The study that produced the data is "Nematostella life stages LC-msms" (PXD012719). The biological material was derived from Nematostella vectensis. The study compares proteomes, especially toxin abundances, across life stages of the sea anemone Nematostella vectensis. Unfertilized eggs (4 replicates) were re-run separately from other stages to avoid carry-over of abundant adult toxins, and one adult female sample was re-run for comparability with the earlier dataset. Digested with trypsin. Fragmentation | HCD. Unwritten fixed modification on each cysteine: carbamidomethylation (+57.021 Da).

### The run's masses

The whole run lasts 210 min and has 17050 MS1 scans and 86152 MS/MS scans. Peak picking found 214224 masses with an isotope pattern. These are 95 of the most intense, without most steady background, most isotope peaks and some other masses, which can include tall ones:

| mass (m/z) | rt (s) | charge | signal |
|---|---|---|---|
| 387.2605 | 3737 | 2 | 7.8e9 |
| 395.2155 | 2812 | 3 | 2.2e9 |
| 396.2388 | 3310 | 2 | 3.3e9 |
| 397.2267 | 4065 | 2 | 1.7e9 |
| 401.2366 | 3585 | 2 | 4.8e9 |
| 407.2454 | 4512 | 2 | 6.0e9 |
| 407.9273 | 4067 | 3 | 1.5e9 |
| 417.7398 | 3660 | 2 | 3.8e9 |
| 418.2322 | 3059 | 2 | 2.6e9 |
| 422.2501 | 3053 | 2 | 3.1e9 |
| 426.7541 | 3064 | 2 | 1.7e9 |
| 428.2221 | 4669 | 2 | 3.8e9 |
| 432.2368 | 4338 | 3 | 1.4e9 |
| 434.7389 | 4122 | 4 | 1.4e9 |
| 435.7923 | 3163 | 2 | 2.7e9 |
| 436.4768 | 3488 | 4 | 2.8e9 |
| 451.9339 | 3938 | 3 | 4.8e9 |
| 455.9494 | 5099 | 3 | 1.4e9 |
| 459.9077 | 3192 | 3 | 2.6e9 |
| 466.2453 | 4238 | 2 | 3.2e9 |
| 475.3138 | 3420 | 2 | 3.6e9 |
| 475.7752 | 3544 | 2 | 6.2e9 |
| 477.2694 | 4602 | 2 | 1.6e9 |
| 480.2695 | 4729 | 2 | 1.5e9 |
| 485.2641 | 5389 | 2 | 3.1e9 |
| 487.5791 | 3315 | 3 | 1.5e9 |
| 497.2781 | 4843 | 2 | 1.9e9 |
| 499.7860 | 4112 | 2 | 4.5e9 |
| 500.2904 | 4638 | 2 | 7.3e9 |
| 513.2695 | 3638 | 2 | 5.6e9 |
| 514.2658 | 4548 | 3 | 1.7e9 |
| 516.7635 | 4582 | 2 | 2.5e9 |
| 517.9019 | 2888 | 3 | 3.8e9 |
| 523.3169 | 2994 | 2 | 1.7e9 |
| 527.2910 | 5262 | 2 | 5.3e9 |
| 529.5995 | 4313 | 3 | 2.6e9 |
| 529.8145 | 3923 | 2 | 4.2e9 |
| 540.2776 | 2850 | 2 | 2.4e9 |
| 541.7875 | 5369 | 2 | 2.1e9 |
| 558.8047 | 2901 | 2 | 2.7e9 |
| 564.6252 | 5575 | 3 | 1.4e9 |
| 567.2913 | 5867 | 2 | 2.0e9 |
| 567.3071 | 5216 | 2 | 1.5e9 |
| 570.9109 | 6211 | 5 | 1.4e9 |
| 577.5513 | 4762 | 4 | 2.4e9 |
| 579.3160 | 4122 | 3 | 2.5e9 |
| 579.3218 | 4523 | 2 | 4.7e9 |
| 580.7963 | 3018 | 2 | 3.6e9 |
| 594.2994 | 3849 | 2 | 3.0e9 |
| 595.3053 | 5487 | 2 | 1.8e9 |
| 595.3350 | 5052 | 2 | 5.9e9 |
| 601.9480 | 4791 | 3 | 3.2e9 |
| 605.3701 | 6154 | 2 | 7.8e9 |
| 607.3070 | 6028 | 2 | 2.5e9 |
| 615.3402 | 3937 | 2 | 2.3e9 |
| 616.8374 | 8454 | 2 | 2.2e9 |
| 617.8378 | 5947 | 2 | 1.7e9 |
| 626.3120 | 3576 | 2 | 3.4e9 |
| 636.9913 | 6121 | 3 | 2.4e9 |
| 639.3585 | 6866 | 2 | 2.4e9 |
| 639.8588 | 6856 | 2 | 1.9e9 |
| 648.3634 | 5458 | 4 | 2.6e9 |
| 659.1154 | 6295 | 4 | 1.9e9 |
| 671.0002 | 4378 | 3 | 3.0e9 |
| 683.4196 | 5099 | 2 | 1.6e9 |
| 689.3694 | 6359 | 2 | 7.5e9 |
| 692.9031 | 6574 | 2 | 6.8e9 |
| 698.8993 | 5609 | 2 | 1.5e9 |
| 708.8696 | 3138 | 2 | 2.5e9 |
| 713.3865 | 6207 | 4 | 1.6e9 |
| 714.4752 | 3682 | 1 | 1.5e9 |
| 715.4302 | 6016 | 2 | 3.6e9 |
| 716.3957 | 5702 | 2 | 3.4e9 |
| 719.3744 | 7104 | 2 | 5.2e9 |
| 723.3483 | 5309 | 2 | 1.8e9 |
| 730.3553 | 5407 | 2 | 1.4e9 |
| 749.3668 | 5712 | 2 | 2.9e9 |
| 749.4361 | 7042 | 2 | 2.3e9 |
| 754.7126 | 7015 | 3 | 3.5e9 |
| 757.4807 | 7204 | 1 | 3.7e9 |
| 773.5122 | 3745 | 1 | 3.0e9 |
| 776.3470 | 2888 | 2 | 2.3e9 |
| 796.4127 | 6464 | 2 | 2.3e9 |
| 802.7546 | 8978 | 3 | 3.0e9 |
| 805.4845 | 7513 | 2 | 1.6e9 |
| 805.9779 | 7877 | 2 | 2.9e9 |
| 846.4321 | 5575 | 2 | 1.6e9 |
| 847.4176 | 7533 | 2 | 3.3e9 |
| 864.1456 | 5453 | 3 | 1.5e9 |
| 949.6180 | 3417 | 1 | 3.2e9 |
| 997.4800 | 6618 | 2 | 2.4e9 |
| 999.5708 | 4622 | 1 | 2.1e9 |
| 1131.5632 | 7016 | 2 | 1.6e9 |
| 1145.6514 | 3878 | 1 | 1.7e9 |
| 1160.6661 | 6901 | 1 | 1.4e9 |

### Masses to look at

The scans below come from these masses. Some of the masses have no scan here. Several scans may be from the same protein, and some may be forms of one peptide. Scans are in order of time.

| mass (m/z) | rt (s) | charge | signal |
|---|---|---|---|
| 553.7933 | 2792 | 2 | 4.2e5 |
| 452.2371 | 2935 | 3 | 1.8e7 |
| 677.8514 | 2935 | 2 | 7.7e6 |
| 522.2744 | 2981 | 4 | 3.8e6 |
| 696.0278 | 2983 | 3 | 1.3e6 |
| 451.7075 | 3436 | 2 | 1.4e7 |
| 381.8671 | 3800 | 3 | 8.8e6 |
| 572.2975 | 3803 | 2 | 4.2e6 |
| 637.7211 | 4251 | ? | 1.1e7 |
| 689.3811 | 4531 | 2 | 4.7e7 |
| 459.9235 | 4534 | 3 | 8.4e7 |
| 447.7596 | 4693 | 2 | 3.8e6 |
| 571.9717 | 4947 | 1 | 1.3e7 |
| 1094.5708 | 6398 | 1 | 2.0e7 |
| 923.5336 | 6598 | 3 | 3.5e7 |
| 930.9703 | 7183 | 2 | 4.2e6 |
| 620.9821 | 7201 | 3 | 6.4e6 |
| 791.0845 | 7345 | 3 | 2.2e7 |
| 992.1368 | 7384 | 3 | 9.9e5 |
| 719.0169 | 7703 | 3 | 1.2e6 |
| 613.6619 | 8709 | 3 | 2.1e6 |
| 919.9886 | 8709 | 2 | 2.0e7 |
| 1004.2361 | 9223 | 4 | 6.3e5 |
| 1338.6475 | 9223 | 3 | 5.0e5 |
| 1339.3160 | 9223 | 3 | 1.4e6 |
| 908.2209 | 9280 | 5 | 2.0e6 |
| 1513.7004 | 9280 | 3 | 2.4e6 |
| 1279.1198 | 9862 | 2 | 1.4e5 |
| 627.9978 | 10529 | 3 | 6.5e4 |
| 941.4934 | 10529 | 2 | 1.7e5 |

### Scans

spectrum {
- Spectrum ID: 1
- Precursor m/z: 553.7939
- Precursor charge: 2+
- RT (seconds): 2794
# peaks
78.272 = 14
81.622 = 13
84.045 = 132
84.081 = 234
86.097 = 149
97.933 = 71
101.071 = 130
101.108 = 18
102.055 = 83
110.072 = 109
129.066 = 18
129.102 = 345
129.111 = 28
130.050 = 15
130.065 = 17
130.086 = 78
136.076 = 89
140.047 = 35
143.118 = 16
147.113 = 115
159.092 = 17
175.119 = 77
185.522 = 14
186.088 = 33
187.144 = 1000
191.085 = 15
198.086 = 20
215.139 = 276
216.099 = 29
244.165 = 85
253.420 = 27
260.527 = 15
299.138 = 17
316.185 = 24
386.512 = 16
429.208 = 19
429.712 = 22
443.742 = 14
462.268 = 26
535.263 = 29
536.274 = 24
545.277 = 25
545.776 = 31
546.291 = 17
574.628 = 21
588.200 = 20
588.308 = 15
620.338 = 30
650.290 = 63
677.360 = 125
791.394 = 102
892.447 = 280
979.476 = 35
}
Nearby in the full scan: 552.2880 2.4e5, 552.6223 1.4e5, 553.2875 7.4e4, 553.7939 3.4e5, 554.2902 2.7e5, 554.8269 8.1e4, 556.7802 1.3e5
Annotation:
175.119	y(1)
462.268	y(4)
620.338	y(6)
677.360	y(7)
791.394	y(8)
892.447	y(9)
215.139	b(2)
316.185	b(3)
546.291	y(5)-NH3
187.144	a(2)
545.277	precursor-NH3^2
198.086	int TN-H2O
216.099	int TN
86.097	imm(L/I)
545.776	precursor-NH3^2 iso1
Sequences that fit:
1) TITNGGTTSVR: secure, 99%
Protein: RRM domain-containing protein (NEMVEDRAFT_v1g140278, A7T0E1)

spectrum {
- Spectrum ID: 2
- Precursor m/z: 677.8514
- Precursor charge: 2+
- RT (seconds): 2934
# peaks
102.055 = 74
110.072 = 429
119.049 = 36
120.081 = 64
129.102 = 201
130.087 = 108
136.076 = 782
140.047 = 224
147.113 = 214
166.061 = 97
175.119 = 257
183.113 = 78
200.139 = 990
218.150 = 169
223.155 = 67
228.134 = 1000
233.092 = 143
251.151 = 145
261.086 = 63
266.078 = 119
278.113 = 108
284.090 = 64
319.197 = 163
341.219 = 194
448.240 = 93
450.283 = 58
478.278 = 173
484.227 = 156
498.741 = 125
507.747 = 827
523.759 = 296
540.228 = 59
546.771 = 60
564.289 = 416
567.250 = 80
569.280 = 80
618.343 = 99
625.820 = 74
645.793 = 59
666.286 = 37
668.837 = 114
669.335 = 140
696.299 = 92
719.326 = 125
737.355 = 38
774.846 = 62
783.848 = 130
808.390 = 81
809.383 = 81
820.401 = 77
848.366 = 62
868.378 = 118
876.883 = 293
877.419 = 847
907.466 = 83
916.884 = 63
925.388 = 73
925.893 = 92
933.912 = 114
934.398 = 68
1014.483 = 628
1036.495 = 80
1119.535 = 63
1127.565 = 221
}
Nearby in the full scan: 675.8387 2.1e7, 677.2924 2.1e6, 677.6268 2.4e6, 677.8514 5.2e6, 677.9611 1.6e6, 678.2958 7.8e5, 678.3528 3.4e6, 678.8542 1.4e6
Annotation:
147.113	y(1)
218.150	y(2)
319.197	y(3)
448.240	y(4)
618.343	y(6)
820.401	y(8)
877.419	y(9)
1014.483	y(10)
507.747	y(10)^2
1127.565	y(11)
564.289	y(11)^2
228.134	b(2)
341.219	b(3)
478.278	b(4)
737.355	b(7)
808.390	b(8)
907.466	b(9)
1036.495	b(10)
569.280	b(11)^2
129.102	y(1)-H2O
130.087	y(1)-NH3
498.741	y(10)-H2O^2
1119.535	b(11)-H2O
200.139	a(2)
450.283	a(4)
668.837	precursor-H2O^2
669.335	precursor-NH3^2
223.155	int IH-CO
251.151	int IH
102.055	imm(E)
110.072	imm(H)
Sequences that fit:
1) NIIHGSDAVETAK: secure, 99%
Protein: Nucleoside diphosphate kinase (NEMVEDRAFT_v1g169568, A7SE68)

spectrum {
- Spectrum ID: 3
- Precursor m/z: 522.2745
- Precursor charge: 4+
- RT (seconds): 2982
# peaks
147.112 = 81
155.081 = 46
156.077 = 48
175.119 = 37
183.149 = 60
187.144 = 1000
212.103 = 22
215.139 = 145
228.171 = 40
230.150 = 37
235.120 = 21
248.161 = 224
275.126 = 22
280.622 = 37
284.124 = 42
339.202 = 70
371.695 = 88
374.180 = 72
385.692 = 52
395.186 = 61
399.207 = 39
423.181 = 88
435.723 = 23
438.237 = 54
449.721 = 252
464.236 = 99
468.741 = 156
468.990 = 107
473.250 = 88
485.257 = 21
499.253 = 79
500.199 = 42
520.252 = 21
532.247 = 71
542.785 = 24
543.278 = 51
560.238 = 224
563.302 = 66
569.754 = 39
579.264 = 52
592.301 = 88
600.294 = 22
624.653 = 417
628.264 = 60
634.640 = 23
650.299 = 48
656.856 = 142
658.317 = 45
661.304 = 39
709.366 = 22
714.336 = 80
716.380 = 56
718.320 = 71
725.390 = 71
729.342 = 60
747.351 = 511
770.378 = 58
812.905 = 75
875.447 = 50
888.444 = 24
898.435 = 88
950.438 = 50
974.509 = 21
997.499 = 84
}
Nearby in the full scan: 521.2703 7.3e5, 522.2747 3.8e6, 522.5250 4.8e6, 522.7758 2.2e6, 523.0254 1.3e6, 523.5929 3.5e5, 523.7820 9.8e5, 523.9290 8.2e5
Annotation:
147.112	y(1)
248.161	y(2)
464.236	y(4)
579.264	y(5)
650.299	y(6)
747.351	y(7)
374.180	y(7)^2
875.447	y(8)
974.509	y(9)
656.856	y(12)^2
438.237	y(12)^3
725.390	y(13)^2
592.301	y(16)^3
624.653	y(17)^3
468.741	y(17)^4
215.139	b(2)
230.150	y(2)-H2O
729.342	y(7)-H2O
542.785	y(10)-H2O^2
543.278	y(10)-NH3^2
716.380	y(13)-H2O^2
187.144	a(2)
155.081	int PG
228.171	int VK
235.120	int HP
275.126	int HH
284.124	int PAD
339.202	int PIQ
399.207	int LPGM
423.181	int PGMH
500.199	int PADSE
560.238	int PGMHH
468.990	y(17)^4 iso1
Sequences that fit:
1) TLPGMHHPIQVKPADSETK: secure, 99%
Protein: RRM domain-containing protein (NEMVEDRAFT_v1g140278, A7T0E1)

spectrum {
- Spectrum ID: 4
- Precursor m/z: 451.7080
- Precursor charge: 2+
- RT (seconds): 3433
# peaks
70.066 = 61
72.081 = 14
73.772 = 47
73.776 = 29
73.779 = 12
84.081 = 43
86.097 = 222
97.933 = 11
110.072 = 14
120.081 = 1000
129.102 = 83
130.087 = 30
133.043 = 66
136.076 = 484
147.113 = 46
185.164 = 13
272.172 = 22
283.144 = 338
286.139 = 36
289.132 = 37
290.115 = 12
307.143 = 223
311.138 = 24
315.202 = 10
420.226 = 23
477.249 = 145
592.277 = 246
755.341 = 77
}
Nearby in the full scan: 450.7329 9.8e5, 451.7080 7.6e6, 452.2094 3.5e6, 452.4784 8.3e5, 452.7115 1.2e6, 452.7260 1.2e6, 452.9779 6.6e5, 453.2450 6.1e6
Annotation:
147.113	y(1)
307.143	y(2)
420.226	y(3)
477.249	y(4)
592.277	y(5)
755.341	y(6)
311.138	b(2)
129.102	y(1)-H2O
130.087	y(1)-NH3
289.132	y(2)-H2O
290.115	y(2)-NH3
283.144	a(2)
286.139	int DGL
84.081	imm(K-NH3)
86.097	imm(L/I)
120.081	imm(F)
133.043	imm(C(cam))
136.076	imm(Y)
Sequences that fit:
1) FYDGLCK: secure, 99%
Protein: Nucleoside diphosphate kinase (NEMVEDRAFT_v1g169568, A7SE68)

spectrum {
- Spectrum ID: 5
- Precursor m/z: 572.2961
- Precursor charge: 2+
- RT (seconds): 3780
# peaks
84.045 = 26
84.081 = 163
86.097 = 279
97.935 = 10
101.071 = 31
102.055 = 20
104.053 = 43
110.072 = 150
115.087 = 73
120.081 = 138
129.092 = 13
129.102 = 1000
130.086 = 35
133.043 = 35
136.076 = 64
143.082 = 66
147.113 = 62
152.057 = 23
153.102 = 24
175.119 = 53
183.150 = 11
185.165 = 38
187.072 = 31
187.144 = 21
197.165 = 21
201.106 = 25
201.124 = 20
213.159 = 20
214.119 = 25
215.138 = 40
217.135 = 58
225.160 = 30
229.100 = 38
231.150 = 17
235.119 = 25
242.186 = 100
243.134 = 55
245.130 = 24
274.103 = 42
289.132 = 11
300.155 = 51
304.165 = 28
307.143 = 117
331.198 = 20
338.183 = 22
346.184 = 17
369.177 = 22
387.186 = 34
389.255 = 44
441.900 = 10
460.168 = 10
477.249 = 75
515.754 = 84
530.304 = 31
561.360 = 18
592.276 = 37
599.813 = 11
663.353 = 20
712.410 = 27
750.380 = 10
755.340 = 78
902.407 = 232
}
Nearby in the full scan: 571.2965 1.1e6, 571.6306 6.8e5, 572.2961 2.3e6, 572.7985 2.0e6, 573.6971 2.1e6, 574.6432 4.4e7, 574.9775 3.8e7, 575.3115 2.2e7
Relative to scan 4, the neutral mass is about 241.18 Da heavier. The peaks in common include that scan's y(1), y(2), y(4), y(5) and y(6).
Annotation:
147.113	y(1)
307.143	y(2)
477.249	y(4)
592.276	y(5)
755.340	y(6)
902.407	y(7)
515.754	y(8)^2
242.186	b(2)
389.255	b(3)
129.102	y(1)-H2O
130.086	y(1)-NH3
289.132	y(2)-H2O
225.160	b(2)-NH3
84.081	imm(K-NH3)
86.097	imm(L/I)
120.081	imm(F)
133.043	imm(C(cam))
136.076	imm(Y)
Sequences that fit:
1) LKFYDGLCK: secure, 99%
Protein: Nucleoside diphosphate kinase (NEMVEDRAFT_v1g169568, A7SE68)

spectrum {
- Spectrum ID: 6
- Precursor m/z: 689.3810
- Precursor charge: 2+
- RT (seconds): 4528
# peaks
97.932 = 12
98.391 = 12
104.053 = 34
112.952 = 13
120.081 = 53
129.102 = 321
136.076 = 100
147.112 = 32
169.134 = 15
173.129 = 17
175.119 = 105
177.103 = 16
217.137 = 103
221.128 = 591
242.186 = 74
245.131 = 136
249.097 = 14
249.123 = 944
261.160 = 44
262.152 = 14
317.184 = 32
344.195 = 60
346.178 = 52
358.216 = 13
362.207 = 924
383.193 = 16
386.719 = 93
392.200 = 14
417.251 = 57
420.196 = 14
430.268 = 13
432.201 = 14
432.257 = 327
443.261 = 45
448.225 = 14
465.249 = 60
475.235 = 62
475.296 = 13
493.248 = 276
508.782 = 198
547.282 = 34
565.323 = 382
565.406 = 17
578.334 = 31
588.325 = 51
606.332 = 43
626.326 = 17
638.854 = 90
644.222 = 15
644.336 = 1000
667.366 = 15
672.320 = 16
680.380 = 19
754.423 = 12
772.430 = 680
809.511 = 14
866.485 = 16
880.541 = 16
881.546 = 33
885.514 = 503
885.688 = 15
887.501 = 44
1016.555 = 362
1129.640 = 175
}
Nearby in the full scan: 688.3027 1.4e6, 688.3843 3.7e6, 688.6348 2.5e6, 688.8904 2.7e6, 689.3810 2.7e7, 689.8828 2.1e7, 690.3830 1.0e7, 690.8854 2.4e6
Annotation:
175.119	y(1)
262.152	y(2)
432.257	y(4)
547.282	y(5)
644.336	y(6)
772.430	y(7)
386.719	y(7)^2
885.514	y(8)
443.261	y(8)^2
1016.555	y(9)
508.782	y(9)^2
1129.640	y(10)
565.323	y(10)^2
638.854	y(11)^2
249.123	b(2)
362.207	b(3)
493.248	b(4)
606.332	b(5)
626.326	y(6)-H2O
754.423	y(7)-H2O
344.195	b(3)-H2O
475.235	b(4)-H2O
588.325	b(5)-H2O
221.128	a(2)
578.334	a(5)
680.380	precursor-H2O^2
217.137	int LM-CO
242.186	int IK
245.131	int LM
261.160	int FL
358.216	int LMI
383.193	int PDAV
392.200	int FLM
104.053	imm(M)
120.081	imm(F)
Sequences that fit:
1) TFLMIKPDAVSR: secure, 99%
Protein: Nucleoside diphosphate kinase (NEMVEDRAFT_v1g169568, A7SE68)

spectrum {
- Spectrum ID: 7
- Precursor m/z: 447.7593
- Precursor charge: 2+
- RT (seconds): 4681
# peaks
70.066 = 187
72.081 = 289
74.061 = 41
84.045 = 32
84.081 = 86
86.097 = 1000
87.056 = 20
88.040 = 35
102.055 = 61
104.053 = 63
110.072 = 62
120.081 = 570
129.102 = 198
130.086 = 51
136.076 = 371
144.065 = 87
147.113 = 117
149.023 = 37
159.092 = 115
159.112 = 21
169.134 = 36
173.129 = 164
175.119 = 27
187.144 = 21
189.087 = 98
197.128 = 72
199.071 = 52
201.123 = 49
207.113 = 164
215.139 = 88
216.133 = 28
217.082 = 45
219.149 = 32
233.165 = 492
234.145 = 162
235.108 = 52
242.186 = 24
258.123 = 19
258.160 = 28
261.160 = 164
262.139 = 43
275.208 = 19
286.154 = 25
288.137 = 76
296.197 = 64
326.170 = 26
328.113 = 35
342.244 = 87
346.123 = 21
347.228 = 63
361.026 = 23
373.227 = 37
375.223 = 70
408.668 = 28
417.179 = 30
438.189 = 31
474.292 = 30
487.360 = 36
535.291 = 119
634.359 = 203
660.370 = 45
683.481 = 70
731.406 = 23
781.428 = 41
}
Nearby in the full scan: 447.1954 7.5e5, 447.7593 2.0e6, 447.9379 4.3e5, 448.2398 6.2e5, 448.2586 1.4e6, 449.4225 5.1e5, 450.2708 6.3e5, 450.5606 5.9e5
Annotation:
147.113	y(1)
234.145	y(2)
347.228	y(3)
535.291	y(5)
634.359	y(6)
781.428	y(7)
261.160	b(2)
129.102	y(1)-H2O
130.086	y(1)-NH3
216.133	y(2)-H2O
233.165	a(2)
173.129	int IS-CO
201.123	int IS
288.137	int VGM
72.081	imm(V)
84.081	imm(K-NH3)
86.097	imm(L/I)
104.053	imm(M)
120.081	imm(F)
Sequences that fit:
1) LFVGMISK: secure, 99%
Protein: RRM domain-containing protein (NEMVEDRAFT_v1g140278, A7T0E1)

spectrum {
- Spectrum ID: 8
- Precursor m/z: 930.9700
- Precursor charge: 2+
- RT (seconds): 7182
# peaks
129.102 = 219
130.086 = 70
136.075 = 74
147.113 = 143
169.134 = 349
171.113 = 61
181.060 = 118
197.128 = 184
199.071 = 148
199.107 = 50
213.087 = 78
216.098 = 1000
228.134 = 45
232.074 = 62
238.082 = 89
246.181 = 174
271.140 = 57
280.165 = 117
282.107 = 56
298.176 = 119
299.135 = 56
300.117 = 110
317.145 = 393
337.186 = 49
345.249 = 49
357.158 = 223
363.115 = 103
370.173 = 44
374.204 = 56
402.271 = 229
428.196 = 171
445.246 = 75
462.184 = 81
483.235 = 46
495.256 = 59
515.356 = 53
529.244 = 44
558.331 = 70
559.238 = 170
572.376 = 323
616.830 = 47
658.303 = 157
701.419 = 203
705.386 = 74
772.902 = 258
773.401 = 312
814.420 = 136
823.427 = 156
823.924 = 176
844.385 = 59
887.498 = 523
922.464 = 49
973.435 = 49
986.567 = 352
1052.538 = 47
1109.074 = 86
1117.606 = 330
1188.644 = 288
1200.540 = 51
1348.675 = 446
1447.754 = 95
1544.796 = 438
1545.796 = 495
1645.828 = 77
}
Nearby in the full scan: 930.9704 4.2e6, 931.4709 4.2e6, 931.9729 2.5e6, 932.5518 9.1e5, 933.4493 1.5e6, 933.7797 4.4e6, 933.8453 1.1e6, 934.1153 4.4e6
Annotation:
147.113	y(1)
246.181	y(2)
345.249	y(3)
402.271	y(4)
515.356	y(5)
572.376	y(6)
701.419	y(7)
887.498	y(8)
986.567	y(9)
1117.606	y(10)
1188.644	y(11)
1348.675	y(12)
1447.754	y(13)
1544.796	y(14)
772.902	y(14)^2
823.427	y(15)^2
216.098	b(2)
317.145	b(3)
129.102	y(1)-H2O
130.086	y(1)-NH3
814.420	y(15)-H2O^2
199.071	b(2)-NH3
299.135	b(3)-H2O
300.117	b(3)-NH3
495.256	b(5)-H2O
922.464	precursor-NH3^2
169.134	int PV-CO
171.113	int GL
197.128	int PV
199.107	int TP
228.134	int GLG
232.074	int CA
280.165	int TPV-H2O
298.176	int TPV
357.158	int PVC
363.115	int CAM
428.196	int PVCA
462.184	int VCAM
559.238	int PVCAM
658.303	int PVCAMV
773.401	y(14)^2 iso1
823.924	y(15)^2 iso1
1545.796	y(14) iso1
Sequences that fit:
1) SQTPVCAMVWEGLGVVK: secure, 99%
Protein: Nucleoside diphosphate kinase (NEMVEDRAFT_v1g169568, A7SE68)

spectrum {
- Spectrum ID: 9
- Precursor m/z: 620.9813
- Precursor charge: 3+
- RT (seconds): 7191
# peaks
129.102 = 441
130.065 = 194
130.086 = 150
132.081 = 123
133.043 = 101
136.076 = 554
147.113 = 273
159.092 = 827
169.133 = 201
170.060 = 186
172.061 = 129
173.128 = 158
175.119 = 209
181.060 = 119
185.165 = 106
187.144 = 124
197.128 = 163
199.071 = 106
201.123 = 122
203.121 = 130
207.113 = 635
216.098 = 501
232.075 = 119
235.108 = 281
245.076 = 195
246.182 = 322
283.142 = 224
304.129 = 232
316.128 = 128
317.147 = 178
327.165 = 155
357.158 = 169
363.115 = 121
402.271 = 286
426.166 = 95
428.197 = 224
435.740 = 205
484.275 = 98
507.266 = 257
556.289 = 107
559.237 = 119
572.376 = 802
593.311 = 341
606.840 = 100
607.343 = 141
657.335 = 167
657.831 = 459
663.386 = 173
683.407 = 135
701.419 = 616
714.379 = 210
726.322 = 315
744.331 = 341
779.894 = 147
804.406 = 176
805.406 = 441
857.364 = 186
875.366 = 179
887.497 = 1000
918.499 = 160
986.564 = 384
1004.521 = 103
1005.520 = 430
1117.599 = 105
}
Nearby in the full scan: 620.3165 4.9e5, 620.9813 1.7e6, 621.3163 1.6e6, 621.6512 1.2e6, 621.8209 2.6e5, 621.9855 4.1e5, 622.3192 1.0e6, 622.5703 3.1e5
Same neutral mass as scan 8, at another charge and at about the same time. Recurring here: that scan's y(1), y(2), y(4), y(6), y(7), y(8), y(9) and y(10).
Annotation:
147.113	y(1)
246.182	y(2)
173.128	y(3)^2
402.271	y(4)
572.376	y(6)
701.419	y(7)
887.497	y(8)
986.564	y(9)
1117.599	y(10)
216.098	b(2)
317.147	b(3)
744.331	b(7)
875.366	b(8)
129.102	y(1)-H2O
130.086	y(1)-NH3
683.407	y(7)-H2O
435.740	y(8)-NH3^2
199.071	b(2)-NH3
726.322	b(7)-H2O
857.364	b(8)-H2O
169.133	int PV-CO
197.128	int PV
232.075	int CA
316.128	int WE
327.165	int QTP
357.158	int PVC
363.115	int CAM
428.197	int PVCA
559.237	int PVCAM
133.043	imm(C(cam))
159.092	imm(W)
Sequences that fit:
1) SQTPVCAMVWEGLGVVK: secure, 99%
Protein: Nucleoside diphosphate kinase (NEMVEDRAFT_v1g169568, A7SE68)

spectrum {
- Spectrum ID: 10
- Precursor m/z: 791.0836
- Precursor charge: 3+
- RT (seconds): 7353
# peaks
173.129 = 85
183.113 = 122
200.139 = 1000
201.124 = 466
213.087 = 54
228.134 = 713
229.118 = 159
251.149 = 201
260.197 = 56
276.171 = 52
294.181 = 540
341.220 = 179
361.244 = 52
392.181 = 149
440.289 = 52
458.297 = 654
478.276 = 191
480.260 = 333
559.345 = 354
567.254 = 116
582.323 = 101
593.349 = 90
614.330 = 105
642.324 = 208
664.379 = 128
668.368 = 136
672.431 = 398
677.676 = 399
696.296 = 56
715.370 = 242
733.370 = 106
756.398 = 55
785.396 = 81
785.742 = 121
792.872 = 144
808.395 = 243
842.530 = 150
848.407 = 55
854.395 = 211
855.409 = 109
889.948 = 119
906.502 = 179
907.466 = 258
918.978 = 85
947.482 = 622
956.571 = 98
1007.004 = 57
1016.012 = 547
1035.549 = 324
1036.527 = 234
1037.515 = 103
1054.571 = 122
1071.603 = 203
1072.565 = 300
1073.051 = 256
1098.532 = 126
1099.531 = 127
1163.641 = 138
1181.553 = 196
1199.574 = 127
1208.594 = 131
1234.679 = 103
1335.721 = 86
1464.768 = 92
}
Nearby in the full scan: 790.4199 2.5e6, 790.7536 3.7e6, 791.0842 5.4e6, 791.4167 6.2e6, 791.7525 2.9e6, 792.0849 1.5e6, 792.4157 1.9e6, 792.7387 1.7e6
Against scan 2, this peptide measures about 1016.54 Da heavier. Shared peaks include that scan's b(2), b(3), b(4), b(8) and b(9). Shifted by that mass, divided by the ion's charge: that scan's y(1) to 1163.641 (y(9) here), y(2) to 1234.679 (y(10) here), y(3) to 1335.721 (y(11) here), y(4) to 1464.768 (y(12) here), y(10)^2 to 1016.012 (y(18)^2 here).
Annotation:
294.181	y(2)
480.260	y(3)
593.349	y(4)
664.379	y(5)
906.502	y(7)
1035.549	y(8)
1163.641	y(9)
582.323	y(9)^2
1234.679	y(10)
1335.721	y(11)
668.368	y(11)^2
1464.768	y(12)
918.978	y(16)^2
947.482	y(17)^2
1016.012	y(18)^2
677.676	y(18)^3
1072.565	y(19)^2
715.370	y(19)^3
228.134	b(2)
341.220	b(3)
478.276	b(4)
808.395	b(8)
907.466	b(9)
1208.594	b(12)
733.370	b(14)^2
889.948	b(17)^2
276.171	y(2)-H2O
1007.004	y(18)-H2O^2
200.139	a(2)
785.396	precursor-NH3^3
201.124	int VE-CO
229.118	int VE
251.149	int IH
Sequences that fit:
1) NIIHGSDAVETAKEEIALWFK: secure, 99%
Protein: Nucleoside diphosphate kinase (NEMVEDRAFT_v1g169568, A7SE68)

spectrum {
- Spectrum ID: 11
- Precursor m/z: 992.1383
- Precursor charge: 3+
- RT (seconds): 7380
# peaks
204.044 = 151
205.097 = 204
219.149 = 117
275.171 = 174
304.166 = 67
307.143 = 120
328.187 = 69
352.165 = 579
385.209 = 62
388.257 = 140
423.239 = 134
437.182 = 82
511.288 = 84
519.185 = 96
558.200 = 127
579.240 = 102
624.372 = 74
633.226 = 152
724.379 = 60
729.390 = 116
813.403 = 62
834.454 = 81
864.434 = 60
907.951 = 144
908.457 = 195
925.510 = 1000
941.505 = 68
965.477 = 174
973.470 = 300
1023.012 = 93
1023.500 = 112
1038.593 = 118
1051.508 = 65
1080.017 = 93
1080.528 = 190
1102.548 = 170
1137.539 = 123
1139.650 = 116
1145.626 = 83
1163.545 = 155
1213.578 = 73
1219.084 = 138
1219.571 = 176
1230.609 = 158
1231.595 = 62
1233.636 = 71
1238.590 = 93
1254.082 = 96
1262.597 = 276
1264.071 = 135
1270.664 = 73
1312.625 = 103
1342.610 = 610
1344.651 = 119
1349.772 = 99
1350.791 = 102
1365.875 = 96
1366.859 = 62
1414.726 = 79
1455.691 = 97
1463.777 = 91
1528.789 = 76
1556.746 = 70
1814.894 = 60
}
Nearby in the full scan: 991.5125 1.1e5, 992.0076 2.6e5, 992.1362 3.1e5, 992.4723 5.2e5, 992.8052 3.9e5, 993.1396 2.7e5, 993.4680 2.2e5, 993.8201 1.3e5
Annotation:
275.171	y(3)
388.257	y(4)
834.454	y(8)
965.477	y(9)
1102.548	y(10)
1230.609	y(11)
1414.726	y(13)
1528.789	y(14)
864.434	y(16)^2
1814.894	y(17)
907.951	y(17)^2
973.470	y(18)^2
1023.012	y(19)^2
1080.017	y(20)^2
1137.539	y(21)^2
1219.084	y(22)^2
1262.597	y(23)^2
205.097	b(2)
352.165	b(3)
1213.578	y(11)-NH3
1254.082	y(23)-NH3^2
304.166	int GFV
908.457	y(17)^2 iso1
1080.528	y(20)^2 iso1
Sequences that fit:
1) FGFVSYDNVMSAQNAIQHMNGFQIGAK: secure, 99%
Protein: RRM domain-containing protein (NEMVEDRAFT_v1g140278, A7T0E1)

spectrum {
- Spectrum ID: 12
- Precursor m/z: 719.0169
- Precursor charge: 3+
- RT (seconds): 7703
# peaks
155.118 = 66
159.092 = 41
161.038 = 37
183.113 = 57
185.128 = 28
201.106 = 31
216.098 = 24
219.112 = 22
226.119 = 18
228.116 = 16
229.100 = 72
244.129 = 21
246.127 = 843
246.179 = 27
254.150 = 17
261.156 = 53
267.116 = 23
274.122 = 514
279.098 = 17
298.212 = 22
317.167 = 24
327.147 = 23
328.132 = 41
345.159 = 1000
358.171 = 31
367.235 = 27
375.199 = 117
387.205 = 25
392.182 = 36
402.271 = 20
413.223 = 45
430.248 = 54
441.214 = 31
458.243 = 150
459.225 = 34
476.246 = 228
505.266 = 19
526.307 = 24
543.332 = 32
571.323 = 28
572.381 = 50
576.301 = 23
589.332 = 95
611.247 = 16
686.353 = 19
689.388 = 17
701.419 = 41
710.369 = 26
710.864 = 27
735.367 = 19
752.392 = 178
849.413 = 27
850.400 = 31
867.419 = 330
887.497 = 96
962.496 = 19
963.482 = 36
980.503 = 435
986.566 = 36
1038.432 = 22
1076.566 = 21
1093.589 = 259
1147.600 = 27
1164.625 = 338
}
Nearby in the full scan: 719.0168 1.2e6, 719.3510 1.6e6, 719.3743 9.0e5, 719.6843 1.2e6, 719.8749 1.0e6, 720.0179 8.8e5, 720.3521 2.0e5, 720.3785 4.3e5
Relative to scan 8, the neutral mass is about 294.10 Da heavier. Recurring here: scan 8's y(2), y(4), y(6), y(7), y(8) and y(9). Moved by the same mass: scan 8's b(3) to 611.247 (b(5) here).
Annotation:
246.179	y(2)
402.271	y(4)
572.381	y(6)
701.419	y(7)
887.497	y(8)
986.566	y(9)
611.247	b(5)
1038.432	b(9)
267.116	a(2)
159.092	imm(W)
Sequences that fit:
1) YMSQTPVCAMVWEGLGVVK: probable, 90%
Protein: Nucleoside diphosphate kinase (NEMVEDRAFT_v1g169568, A7SE68)

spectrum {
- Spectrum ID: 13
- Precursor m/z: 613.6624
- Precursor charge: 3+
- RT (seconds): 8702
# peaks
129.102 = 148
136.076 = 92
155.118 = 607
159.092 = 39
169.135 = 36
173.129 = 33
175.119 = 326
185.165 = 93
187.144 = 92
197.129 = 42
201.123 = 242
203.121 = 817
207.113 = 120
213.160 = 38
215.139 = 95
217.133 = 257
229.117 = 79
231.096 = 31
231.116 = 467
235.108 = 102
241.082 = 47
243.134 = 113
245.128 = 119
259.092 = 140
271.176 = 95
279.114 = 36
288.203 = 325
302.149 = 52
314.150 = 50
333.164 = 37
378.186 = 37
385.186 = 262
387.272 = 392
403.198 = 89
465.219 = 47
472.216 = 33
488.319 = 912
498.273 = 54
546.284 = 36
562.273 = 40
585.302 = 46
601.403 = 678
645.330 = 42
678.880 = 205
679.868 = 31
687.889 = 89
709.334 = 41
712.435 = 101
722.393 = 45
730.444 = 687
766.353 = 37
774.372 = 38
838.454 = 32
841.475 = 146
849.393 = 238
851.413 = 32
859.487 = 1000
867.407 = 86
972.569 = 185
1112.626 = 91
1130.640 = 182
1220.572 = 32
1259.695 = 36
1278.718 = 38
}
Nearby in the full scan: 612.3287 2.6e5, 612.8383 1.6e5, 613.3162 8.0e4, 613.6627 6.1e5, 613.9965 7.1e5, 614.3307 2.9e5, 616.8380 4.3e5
Annotation:
175.119	y(1)
288.203	y(2)
387.272	y(3)
488.319	y(4)
601.403	y(5)
730.444	y(6)
859.487	y(7)
972.569	y(8)
1130.640	y(10)
687.889	y(12)^2
231.116	b(2)
378.186	b(3)
465.219	b(4)
562.273	b(5)
709.334	b(6)
766.353	b(7)
867.407	b(8)
271.176	y(2)-NH3
712.435	y(6)-H2O
841.475	y(7)-H2O
1112.626	y(10)-H2O
1259.695	y(11)-H2O
678.880	y(12)-H2O^2
722.393	y(13)-H2O^2
849.393	b(8)-H2O
1220.572	b(11)-H2O
203.121	a(2)
173.129	int TV-CO
185.165	int VL-CO
187.144	int TI-CO
197.129	int TI-H2O
201.123	int TV
207.113	int FS-CO
213.160	int VL
215.139	int TI
217.133	int PF-CO
231.096	int EE-CO
235.108	int FS
241.082	int EE-H2O
243.134	int IE
245.128	int PF
259.092	int EE
279.114	int MF
302.149	int PFG
403.198	int PFGT
Sequences that fit:
1) VMFSPFGTIEELTVLR: secure, 99%
Protein: RRM domain-containing protein (NEMVEDRAFT_v1g140278, A7T0E1)

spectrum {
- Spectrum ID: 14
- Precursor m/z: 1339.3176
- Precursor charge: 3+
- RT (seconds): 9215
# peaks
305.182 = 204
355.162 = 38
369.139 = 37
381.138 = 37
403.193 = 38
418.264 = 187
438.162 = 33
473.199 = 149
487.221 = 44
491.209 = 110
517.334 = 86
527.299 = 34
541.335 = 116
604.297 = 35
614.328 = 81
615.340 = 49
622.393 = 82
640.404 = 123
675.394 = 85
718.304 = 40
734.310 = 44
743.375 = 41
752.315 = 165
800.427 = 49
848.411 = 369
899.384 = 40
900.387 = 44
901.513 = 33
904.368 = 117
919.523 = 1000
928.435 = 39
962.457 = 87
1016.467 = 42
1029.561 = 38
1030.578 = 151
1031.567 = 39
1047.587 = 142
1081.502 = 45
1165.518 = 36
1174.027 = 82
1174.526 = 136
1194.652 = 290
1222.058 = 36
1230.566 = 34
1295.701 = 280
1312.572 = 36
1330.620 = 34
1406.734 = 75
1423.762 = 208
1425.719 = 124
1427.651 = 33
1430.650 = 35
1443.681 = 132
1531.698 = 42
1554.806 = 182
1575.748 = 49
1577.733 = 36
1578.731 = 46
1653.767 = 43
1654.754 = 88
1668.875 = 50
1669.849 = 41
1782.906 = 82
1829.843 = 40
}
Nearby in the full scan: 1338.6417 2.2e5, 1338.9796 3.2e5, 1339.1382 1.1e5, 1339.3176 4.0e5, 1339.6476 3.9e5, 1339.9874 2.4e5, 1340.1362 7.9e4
Annotation:
305.182	y(3)
418.264	y(4)
517.334	y(5)
675.394	y(7)
919.523	y(9)
1047.587	y(10)
1194.652	y(11)
1295.701	y(12)
1423.762	y(13)
1554.806	y(14)
1782.906	y(16)
1330.620	b(12)
1443.681	b(13)
1174.027	b(21)^2
1230.566	b(22)^2
901.513	y(9)-H2O
1029.561	y(10)-H2O
1406.734	y(13)-NH3
381.138	b(4)-H2O
438.162	b(5)-H2O
752.315	b(8)-H2O
899.384	b(9)-H2O
900.387	b(9)-NH3
1165.518	b(21)-NH3^2
1222.058	b(22)-NH3^2
355.162	int PQE
527.299	int IYHL
718.304	int PQEFTD
1174.526	b(21)^2 iso1
Sequences that fit:
1) EGPDGSNLFIYHLPQEFTDADLMQTFQPFGTVISAK at M+2: probable, 90%
Protein: a variant or close relative of RRM domain-containing protein (NEMVEDRAFT_v1g140278, A7T0E1)

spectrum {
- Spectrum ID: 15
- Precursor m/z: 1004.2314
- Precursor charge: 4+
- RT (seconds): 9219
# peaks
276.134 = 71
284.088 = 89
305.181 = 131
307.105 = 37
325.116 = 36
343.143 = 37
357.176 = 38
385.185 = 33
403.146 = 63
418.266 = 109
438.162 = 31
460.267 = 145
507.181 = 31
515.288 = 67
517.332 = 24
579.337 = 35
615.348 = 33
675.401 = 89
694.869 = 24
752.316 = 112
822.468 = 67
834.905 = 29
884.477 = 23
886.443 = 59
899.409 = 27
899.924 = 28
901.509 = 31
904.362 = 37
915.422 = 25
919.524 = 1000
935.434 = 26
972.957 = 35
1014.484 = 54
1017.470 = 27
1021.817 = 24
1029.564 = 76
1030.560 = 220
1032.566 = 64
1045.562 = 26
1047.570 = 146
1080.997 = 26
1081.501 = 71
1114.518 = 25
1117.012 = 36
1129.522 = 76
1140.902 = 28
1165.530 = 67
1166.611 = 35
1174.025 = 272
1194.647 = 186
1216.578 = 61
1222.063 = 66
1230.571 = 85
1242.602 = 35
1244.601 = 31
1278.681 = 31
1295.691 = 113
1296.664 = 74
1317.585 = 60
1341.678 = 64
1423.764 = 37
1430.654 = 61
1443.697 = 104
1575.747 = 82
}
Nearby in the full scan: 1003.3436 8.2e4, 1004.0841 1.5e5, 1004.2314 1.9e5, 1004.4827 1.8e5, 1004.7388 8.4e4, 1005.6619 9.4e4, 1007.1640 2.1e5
Annotation:
305.181	y(3)
418.266	y(4)
517.332	y(5)
675.401	y(7)
822.468	y(8)
919.524	y(9)
460.267	y(9)^2
1047.570	y(10)
1194.647	y(11)
1295.691	y(12)
1423.764	y(13)
1443.697	b(13)
834.905	b(15)^2
899.409	b(16)^2
972.957	b(17)^2
1080.997	b(19)^2
1174.025	b(21)^2
1230.571	b(22)^2
901.509	y(9)-H2O
1029.564	y(10)-H2O
1030.560	y(10)-NH3
515.288	y(10)-H2O^2
1278.681	y(12)-NH3
438.162	b(5)-H2O
752.316	b(8)-H2O
1014.484	b(18)-H2O^2
1165.530	b(21)-NH3^2
1222.063	b(22)-NH3^2
276.134	int FQ
403.146	int TDAD
615.348	int PFGTVI
Sequences that fit:
1) EGPDGSNLFIYHLPQEFTDADLMQTFQPFGTVISAK: probable, 90%
Protein: a variant or close relative of RRM domain-containing protein (NEMVEDRAFT_v1g140278, A7T0E1)

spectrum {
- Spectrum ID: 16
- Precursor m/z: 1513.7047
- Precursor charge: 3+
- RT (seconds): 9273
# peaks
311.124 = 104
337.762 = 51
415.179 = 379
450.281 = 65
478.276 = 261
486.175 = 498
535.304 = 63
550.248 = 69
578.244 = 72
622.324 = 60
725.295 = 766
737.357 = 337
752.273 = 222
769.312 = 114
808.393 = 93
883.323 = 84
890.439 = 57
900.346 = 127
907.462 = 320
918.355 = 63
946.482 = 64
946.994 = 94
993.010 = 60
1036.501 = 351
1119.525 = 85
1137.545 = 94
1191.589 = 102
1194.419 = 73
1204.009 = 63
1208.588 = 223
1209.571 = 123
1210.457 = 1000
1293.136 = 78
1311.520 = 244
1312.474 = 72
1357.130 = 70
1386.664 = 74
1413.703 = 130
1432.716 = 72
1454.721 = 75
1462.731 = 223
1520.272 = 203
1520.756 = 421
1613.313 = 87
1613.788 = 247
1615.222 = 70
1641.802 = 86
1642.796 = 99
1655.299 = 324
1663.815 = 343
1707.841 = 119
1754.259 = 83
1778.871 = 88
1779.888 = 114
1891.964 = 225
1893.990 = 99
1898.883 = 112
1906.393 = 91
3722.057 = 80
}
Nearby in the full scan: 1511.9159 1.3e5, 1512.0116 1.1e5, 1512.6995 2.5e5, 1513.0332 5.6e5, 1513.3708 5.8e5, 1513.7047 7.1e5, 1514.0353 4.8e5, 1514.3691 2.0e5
Annotation:
311.124	y(2)
725.295	y(5)
1210.457	y(9)
1311.520	y(10)
478.276	b(4)
535.304	b(5)
622.324	b(6)
737.357	b(7)
808.393	b(8)
907.462	b(9)
1036.501	b(10)
1137.545	b(11)
1208.588	b(12)
1707.841	b(16)
1778.871	b(17)
1891.964	b(18)
946.482	b(18)^2
1462.731	b(26)^2
1520.272	b(27)^2
1613.313	b(28)^2
1663.815	b(29)^2
1906.393	b(33)^2
890.439	b(9)-NH3
1119.525	b(11)-H2O
1655.299	b(29)-NH3^2
450.281	a(4)
415.179	int PWM
486.175	int PCNN
578.244	int PWMY
769.312	int PCNNPW
1779.888	b(17) iso1
Sequences that fit:
1) NIIHGSDAVETAKEEIALWFKDDELVDWTPCNNPWMYE at M+3: probable, 90%
Protein: Nucleoside diphosphate kinase (NEMVEDRAFT_v1g169568, A7SE68)

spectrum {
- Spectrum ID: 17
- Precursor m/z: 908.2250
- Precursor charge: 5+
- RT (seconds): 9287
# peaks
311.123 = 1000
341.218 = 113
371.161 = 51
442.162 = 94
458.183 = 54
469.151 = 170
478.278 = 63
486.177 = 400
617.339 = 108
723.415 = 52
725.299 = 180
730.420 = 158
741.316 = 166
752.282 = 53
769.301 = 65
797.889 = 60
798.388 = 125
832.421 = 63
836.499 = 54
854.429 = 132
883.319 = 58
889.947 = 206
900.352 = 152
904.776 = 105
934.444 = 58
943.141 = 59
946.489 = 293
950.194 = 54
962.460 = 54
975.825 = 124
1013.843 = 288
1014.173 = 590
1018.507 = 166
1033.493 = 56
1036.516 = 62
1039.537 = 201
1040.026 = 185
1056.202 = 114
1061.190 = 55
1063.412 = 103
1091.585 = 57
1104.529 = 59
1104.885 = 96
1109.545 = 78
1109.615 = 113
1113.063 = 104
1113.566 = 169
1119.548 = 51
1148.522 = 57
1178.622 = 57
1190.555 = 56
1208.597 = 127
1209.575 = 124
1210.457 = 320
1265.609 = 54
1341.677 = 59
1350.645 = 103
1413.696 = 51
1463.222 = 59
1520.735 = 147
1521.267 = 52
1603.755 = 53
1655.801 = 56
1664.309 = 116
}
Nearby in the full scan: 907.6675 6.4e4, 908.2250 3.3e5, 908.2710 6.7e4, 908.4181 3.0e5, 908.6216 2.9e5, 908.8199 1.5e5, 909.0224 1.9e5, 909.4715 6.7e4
Annotation:
311.123	y(2)
442.162	y(3)
725.299	y(5)
1210.457	y(9)
341.218	b(3)
478.278	b(4)
1036.516	b(10)
1208.597	b(12)
797.889	b(15)^2
854.429	b(16)^2
889.947	b(17)^2
946.489	b(18)^2
1039.537	b(19)^2
1113.063	b(20)^2
904.776	b(24)^3
1013.843	b(27)^3
1109.545	b(29)^3
1018.507	b(10)-H2O
1119.548	b(11)-H2O
486.177	int PCNN
798.388	b(15)^2 iso1
1014.173	b(27)^3 iso1
1113.566	b(20)^2 iso1
Sequences that fit:
1) NIIHGSDAVETAKEEIALWFKDDELVDWTPCNNPWMYE at M+1: probable, 90%
Protein: Nucleoside diphosphate kinase (NEMVEDRAFT_v1g169568, A7SE68)

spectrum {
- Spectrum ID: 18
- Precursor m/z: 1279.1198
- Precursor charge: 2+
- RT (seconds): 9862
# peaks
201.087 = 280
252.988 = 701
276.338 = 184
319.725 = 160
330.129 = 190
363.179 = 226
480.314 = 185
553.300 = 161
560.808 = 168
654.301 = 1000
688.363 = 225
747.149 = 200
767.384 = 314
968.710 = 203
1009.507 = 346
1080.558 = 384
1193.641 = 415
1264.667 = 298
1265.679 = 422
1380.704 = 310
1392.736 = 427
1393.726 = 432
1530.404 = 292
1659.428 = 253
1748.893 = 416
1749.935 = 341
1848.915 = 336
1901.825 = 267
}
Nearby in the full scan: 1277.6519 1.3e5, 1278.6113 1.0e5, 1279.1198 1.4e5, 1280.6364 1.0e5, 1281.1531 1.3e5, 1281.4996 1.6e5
Annotation:
363.179	y(3)
654.301	y(6)
767.384	y(7)
1009.507	y(9)
1080.558	y(10)
1193.641	y(11)
1264.667	y(12)
1392.736	y(13)
1748.893	y(16)
201.087	b(2)
330.129	b(3)
688.363	y(13)-NH3^2
1265.679	y(12) iso1
Sequences that fit:
1) AEEYTDVNELQALAELLGAYGMR at M+1: secure, 99%
Protein: Nck-associated protein 1 homolog (napA, A7RU46)

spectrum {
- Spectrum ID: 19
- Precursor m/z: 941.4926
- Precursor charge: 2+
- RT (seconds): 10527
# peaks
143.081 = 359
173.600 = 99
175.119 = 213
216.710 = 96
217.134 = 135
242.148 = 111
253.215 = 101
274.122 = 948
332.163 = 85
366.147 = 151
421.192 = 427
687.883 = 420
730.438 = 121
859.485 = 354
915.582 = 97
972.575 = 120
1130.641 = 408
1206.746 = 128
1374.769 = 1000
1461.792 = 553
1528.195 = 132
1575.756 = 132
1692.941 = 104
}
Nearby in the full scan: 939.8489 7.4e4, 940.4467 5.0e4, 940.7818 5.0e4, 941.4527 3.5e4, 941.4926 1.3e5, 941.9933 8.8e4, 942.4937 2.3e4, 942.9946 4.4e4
Relative to scan 13, the neutral mass is about 43.01 Da heavier. The peaks in common include scan 13's y(1), y(6), y(7), y(8), y(10) and y(12)^2. Shifted by that mass: scan 13's b(2) to 274.122, b(3) to 421.192.
Annotation:
175.119	y(1)
730.438	y(6)
859.485	y(7)
972.575	y(8)
1130.641	y(10)
1374.769	y(12)
687.883	y(12)^2
1461.792	y(13)
143.081	b(1)
274.122	b(2)
421.192	b(3)
332.163	int FSP
366.147	int MFS
Sequences that fit:
1) [+43.0058]-VMFSPFGTIEELTVLR: probable, 85%
Protein: RRM domain-containing protein (NEMVEDRAFT_v1g140278, A7T0E1)

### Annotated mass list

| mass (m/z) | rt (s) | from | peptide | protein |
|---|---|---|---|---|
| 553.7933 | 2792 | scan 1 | TITNGGTTSVR | RRM domain-containing protein (A7T0E1) |
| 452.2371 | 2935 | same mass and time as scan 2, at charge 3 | NIIHGSDAVETAK | Nucleoside diphosphate kinase (A7SE68) |
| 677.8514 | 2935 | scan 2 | NIIHGSDAVETAK | Nucleoside diphosphate kinase (A7SE68) |
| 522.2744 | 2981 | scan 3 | TLPGMHHPIQVKPADSETK | RRM domain-containing protein (A7T0E1) |
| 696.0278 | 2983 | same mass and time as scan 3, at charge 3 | TLPGMHHPIQVKPADSETK | RRM domain-containing protein (A7T0E1) |
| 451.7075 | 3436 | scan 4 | FYDGLCK | Nucleoside diphosphate kinase (A7SE68) |
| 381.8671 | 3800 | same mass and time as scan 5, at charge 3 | LKFYDGLCK | Nucleoside diphosphate kinase (A7SE68) |
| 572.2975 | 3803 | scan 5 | LKFYDGLCK | Nucleoside diphosphate kinase (A7SE68) |
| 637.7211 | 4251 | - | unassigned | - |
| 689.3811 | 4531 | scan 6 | TFLMIKPDAVSR | Nucleoside diphosphate kinase (A7SE68) |
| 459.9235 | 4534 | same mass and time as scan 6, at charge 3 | TFLMIKPDAVSR | Nucleoside diphosphate kinase (A7SE68) |
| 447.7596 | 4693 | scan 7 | LFVGMISK | RRM domain-containing protein (A7T0E1) |
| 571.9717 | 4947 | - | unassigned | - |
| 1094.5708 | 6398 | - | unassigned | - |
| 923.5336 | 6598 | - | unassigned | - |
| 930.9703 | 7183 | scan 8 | SQTPVCAMVWEGLGVVK | Nucleoside diphosphate kinase (A7SE68) |
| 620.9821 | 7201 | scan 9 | SQTPVCAMVWEGLGVVK | Nucleoside diphosphate kinase (A7SE68) |
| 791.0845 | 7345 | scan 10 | NIIHGSDAVETAKEEIALWFK | Nucleoside diphosphate kinase (A7SE68) |
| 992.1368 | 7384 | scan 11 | FGFVSYDNVMSAQNAIQHMNGFQIGAK | RRM domain-containing protein (A7T0E1) |
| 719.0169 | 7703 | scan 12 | YMSQTPVCAMVWEGLGVVK | Nucleoside diphosphate kinase (A7SE68) |
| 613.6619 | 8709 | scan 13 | VMFSPFGTIEELTVLR | RRM domain-containing protein (A7T0E1) |
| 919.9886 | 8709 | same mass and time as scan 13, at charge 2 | VMFSPFGTIEELTVLR | RRM domain-containing protein (A7T0E1) |
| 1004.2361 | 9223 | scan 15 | EGPDGSNLFIYHLPQEFTDADLMQTFQPFGTVISAK | a variant or close relative of RRM domain-containing protein (A7T0E1) |
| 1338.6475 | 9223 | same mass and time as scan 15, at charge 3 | EGPDGSNLFIYHLPQEFTDADLMQTFQPFGTVISAK | a variant or close relative of RRM domain-containing protein (A7T0E1) |
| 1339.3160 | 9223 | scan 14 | EGPDGSNLFIYHLPQEFTDADLMQTFQPFGTVISAK at M+2 | a variant or close relative of RRM domain-containing protein (A7T0E1) |
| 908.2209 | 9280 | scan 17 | NIIHGSDAVETAKEEIALWFKDDELVDWTPCNNPWMYE at M+1 | Nucleoside diphosphate kinase (A7SE68) |
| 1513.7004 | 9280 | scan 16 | NIIHGSDAVETAKEEIALWFKDDELVDWTPCNNPWMYE at M+3 | Nucleoside diphosphate kinase (A7SE68) |
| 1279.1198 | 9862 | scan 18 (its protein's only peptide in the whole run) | AEEYTDVNELQALAELLGAYGMR at M+1 | napA (rests on one peptide) |
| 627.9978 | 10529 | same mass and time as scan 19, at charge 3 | [+43.0058]-VMFSPFGTIEELTVLR | RRM domain-containing protein (A7T0E1) |
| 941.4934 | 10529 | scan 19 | [+43.0058]-VMFSPFGTIEELTVLR | RRM domain-containing protein (A7T0E1) |

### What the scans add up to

- Scans 1, 3, 7, 11, 13, 14, 15 and 19: 6 peptides of RRM domain-containing protein (NEMVEDRAFT_v1g140278, A7T0E1) or of its close relatives.
- Scans 2, 4, 5, 6, 8, 9, 10, 12, 16 and 17: 8 peptides of Nucleoside diphosphate kinase (NEMVEDRAFT_v1g169568, A7SE68). These scans cover residues 7-18, 58-85 and 115-152 of its 152 residues.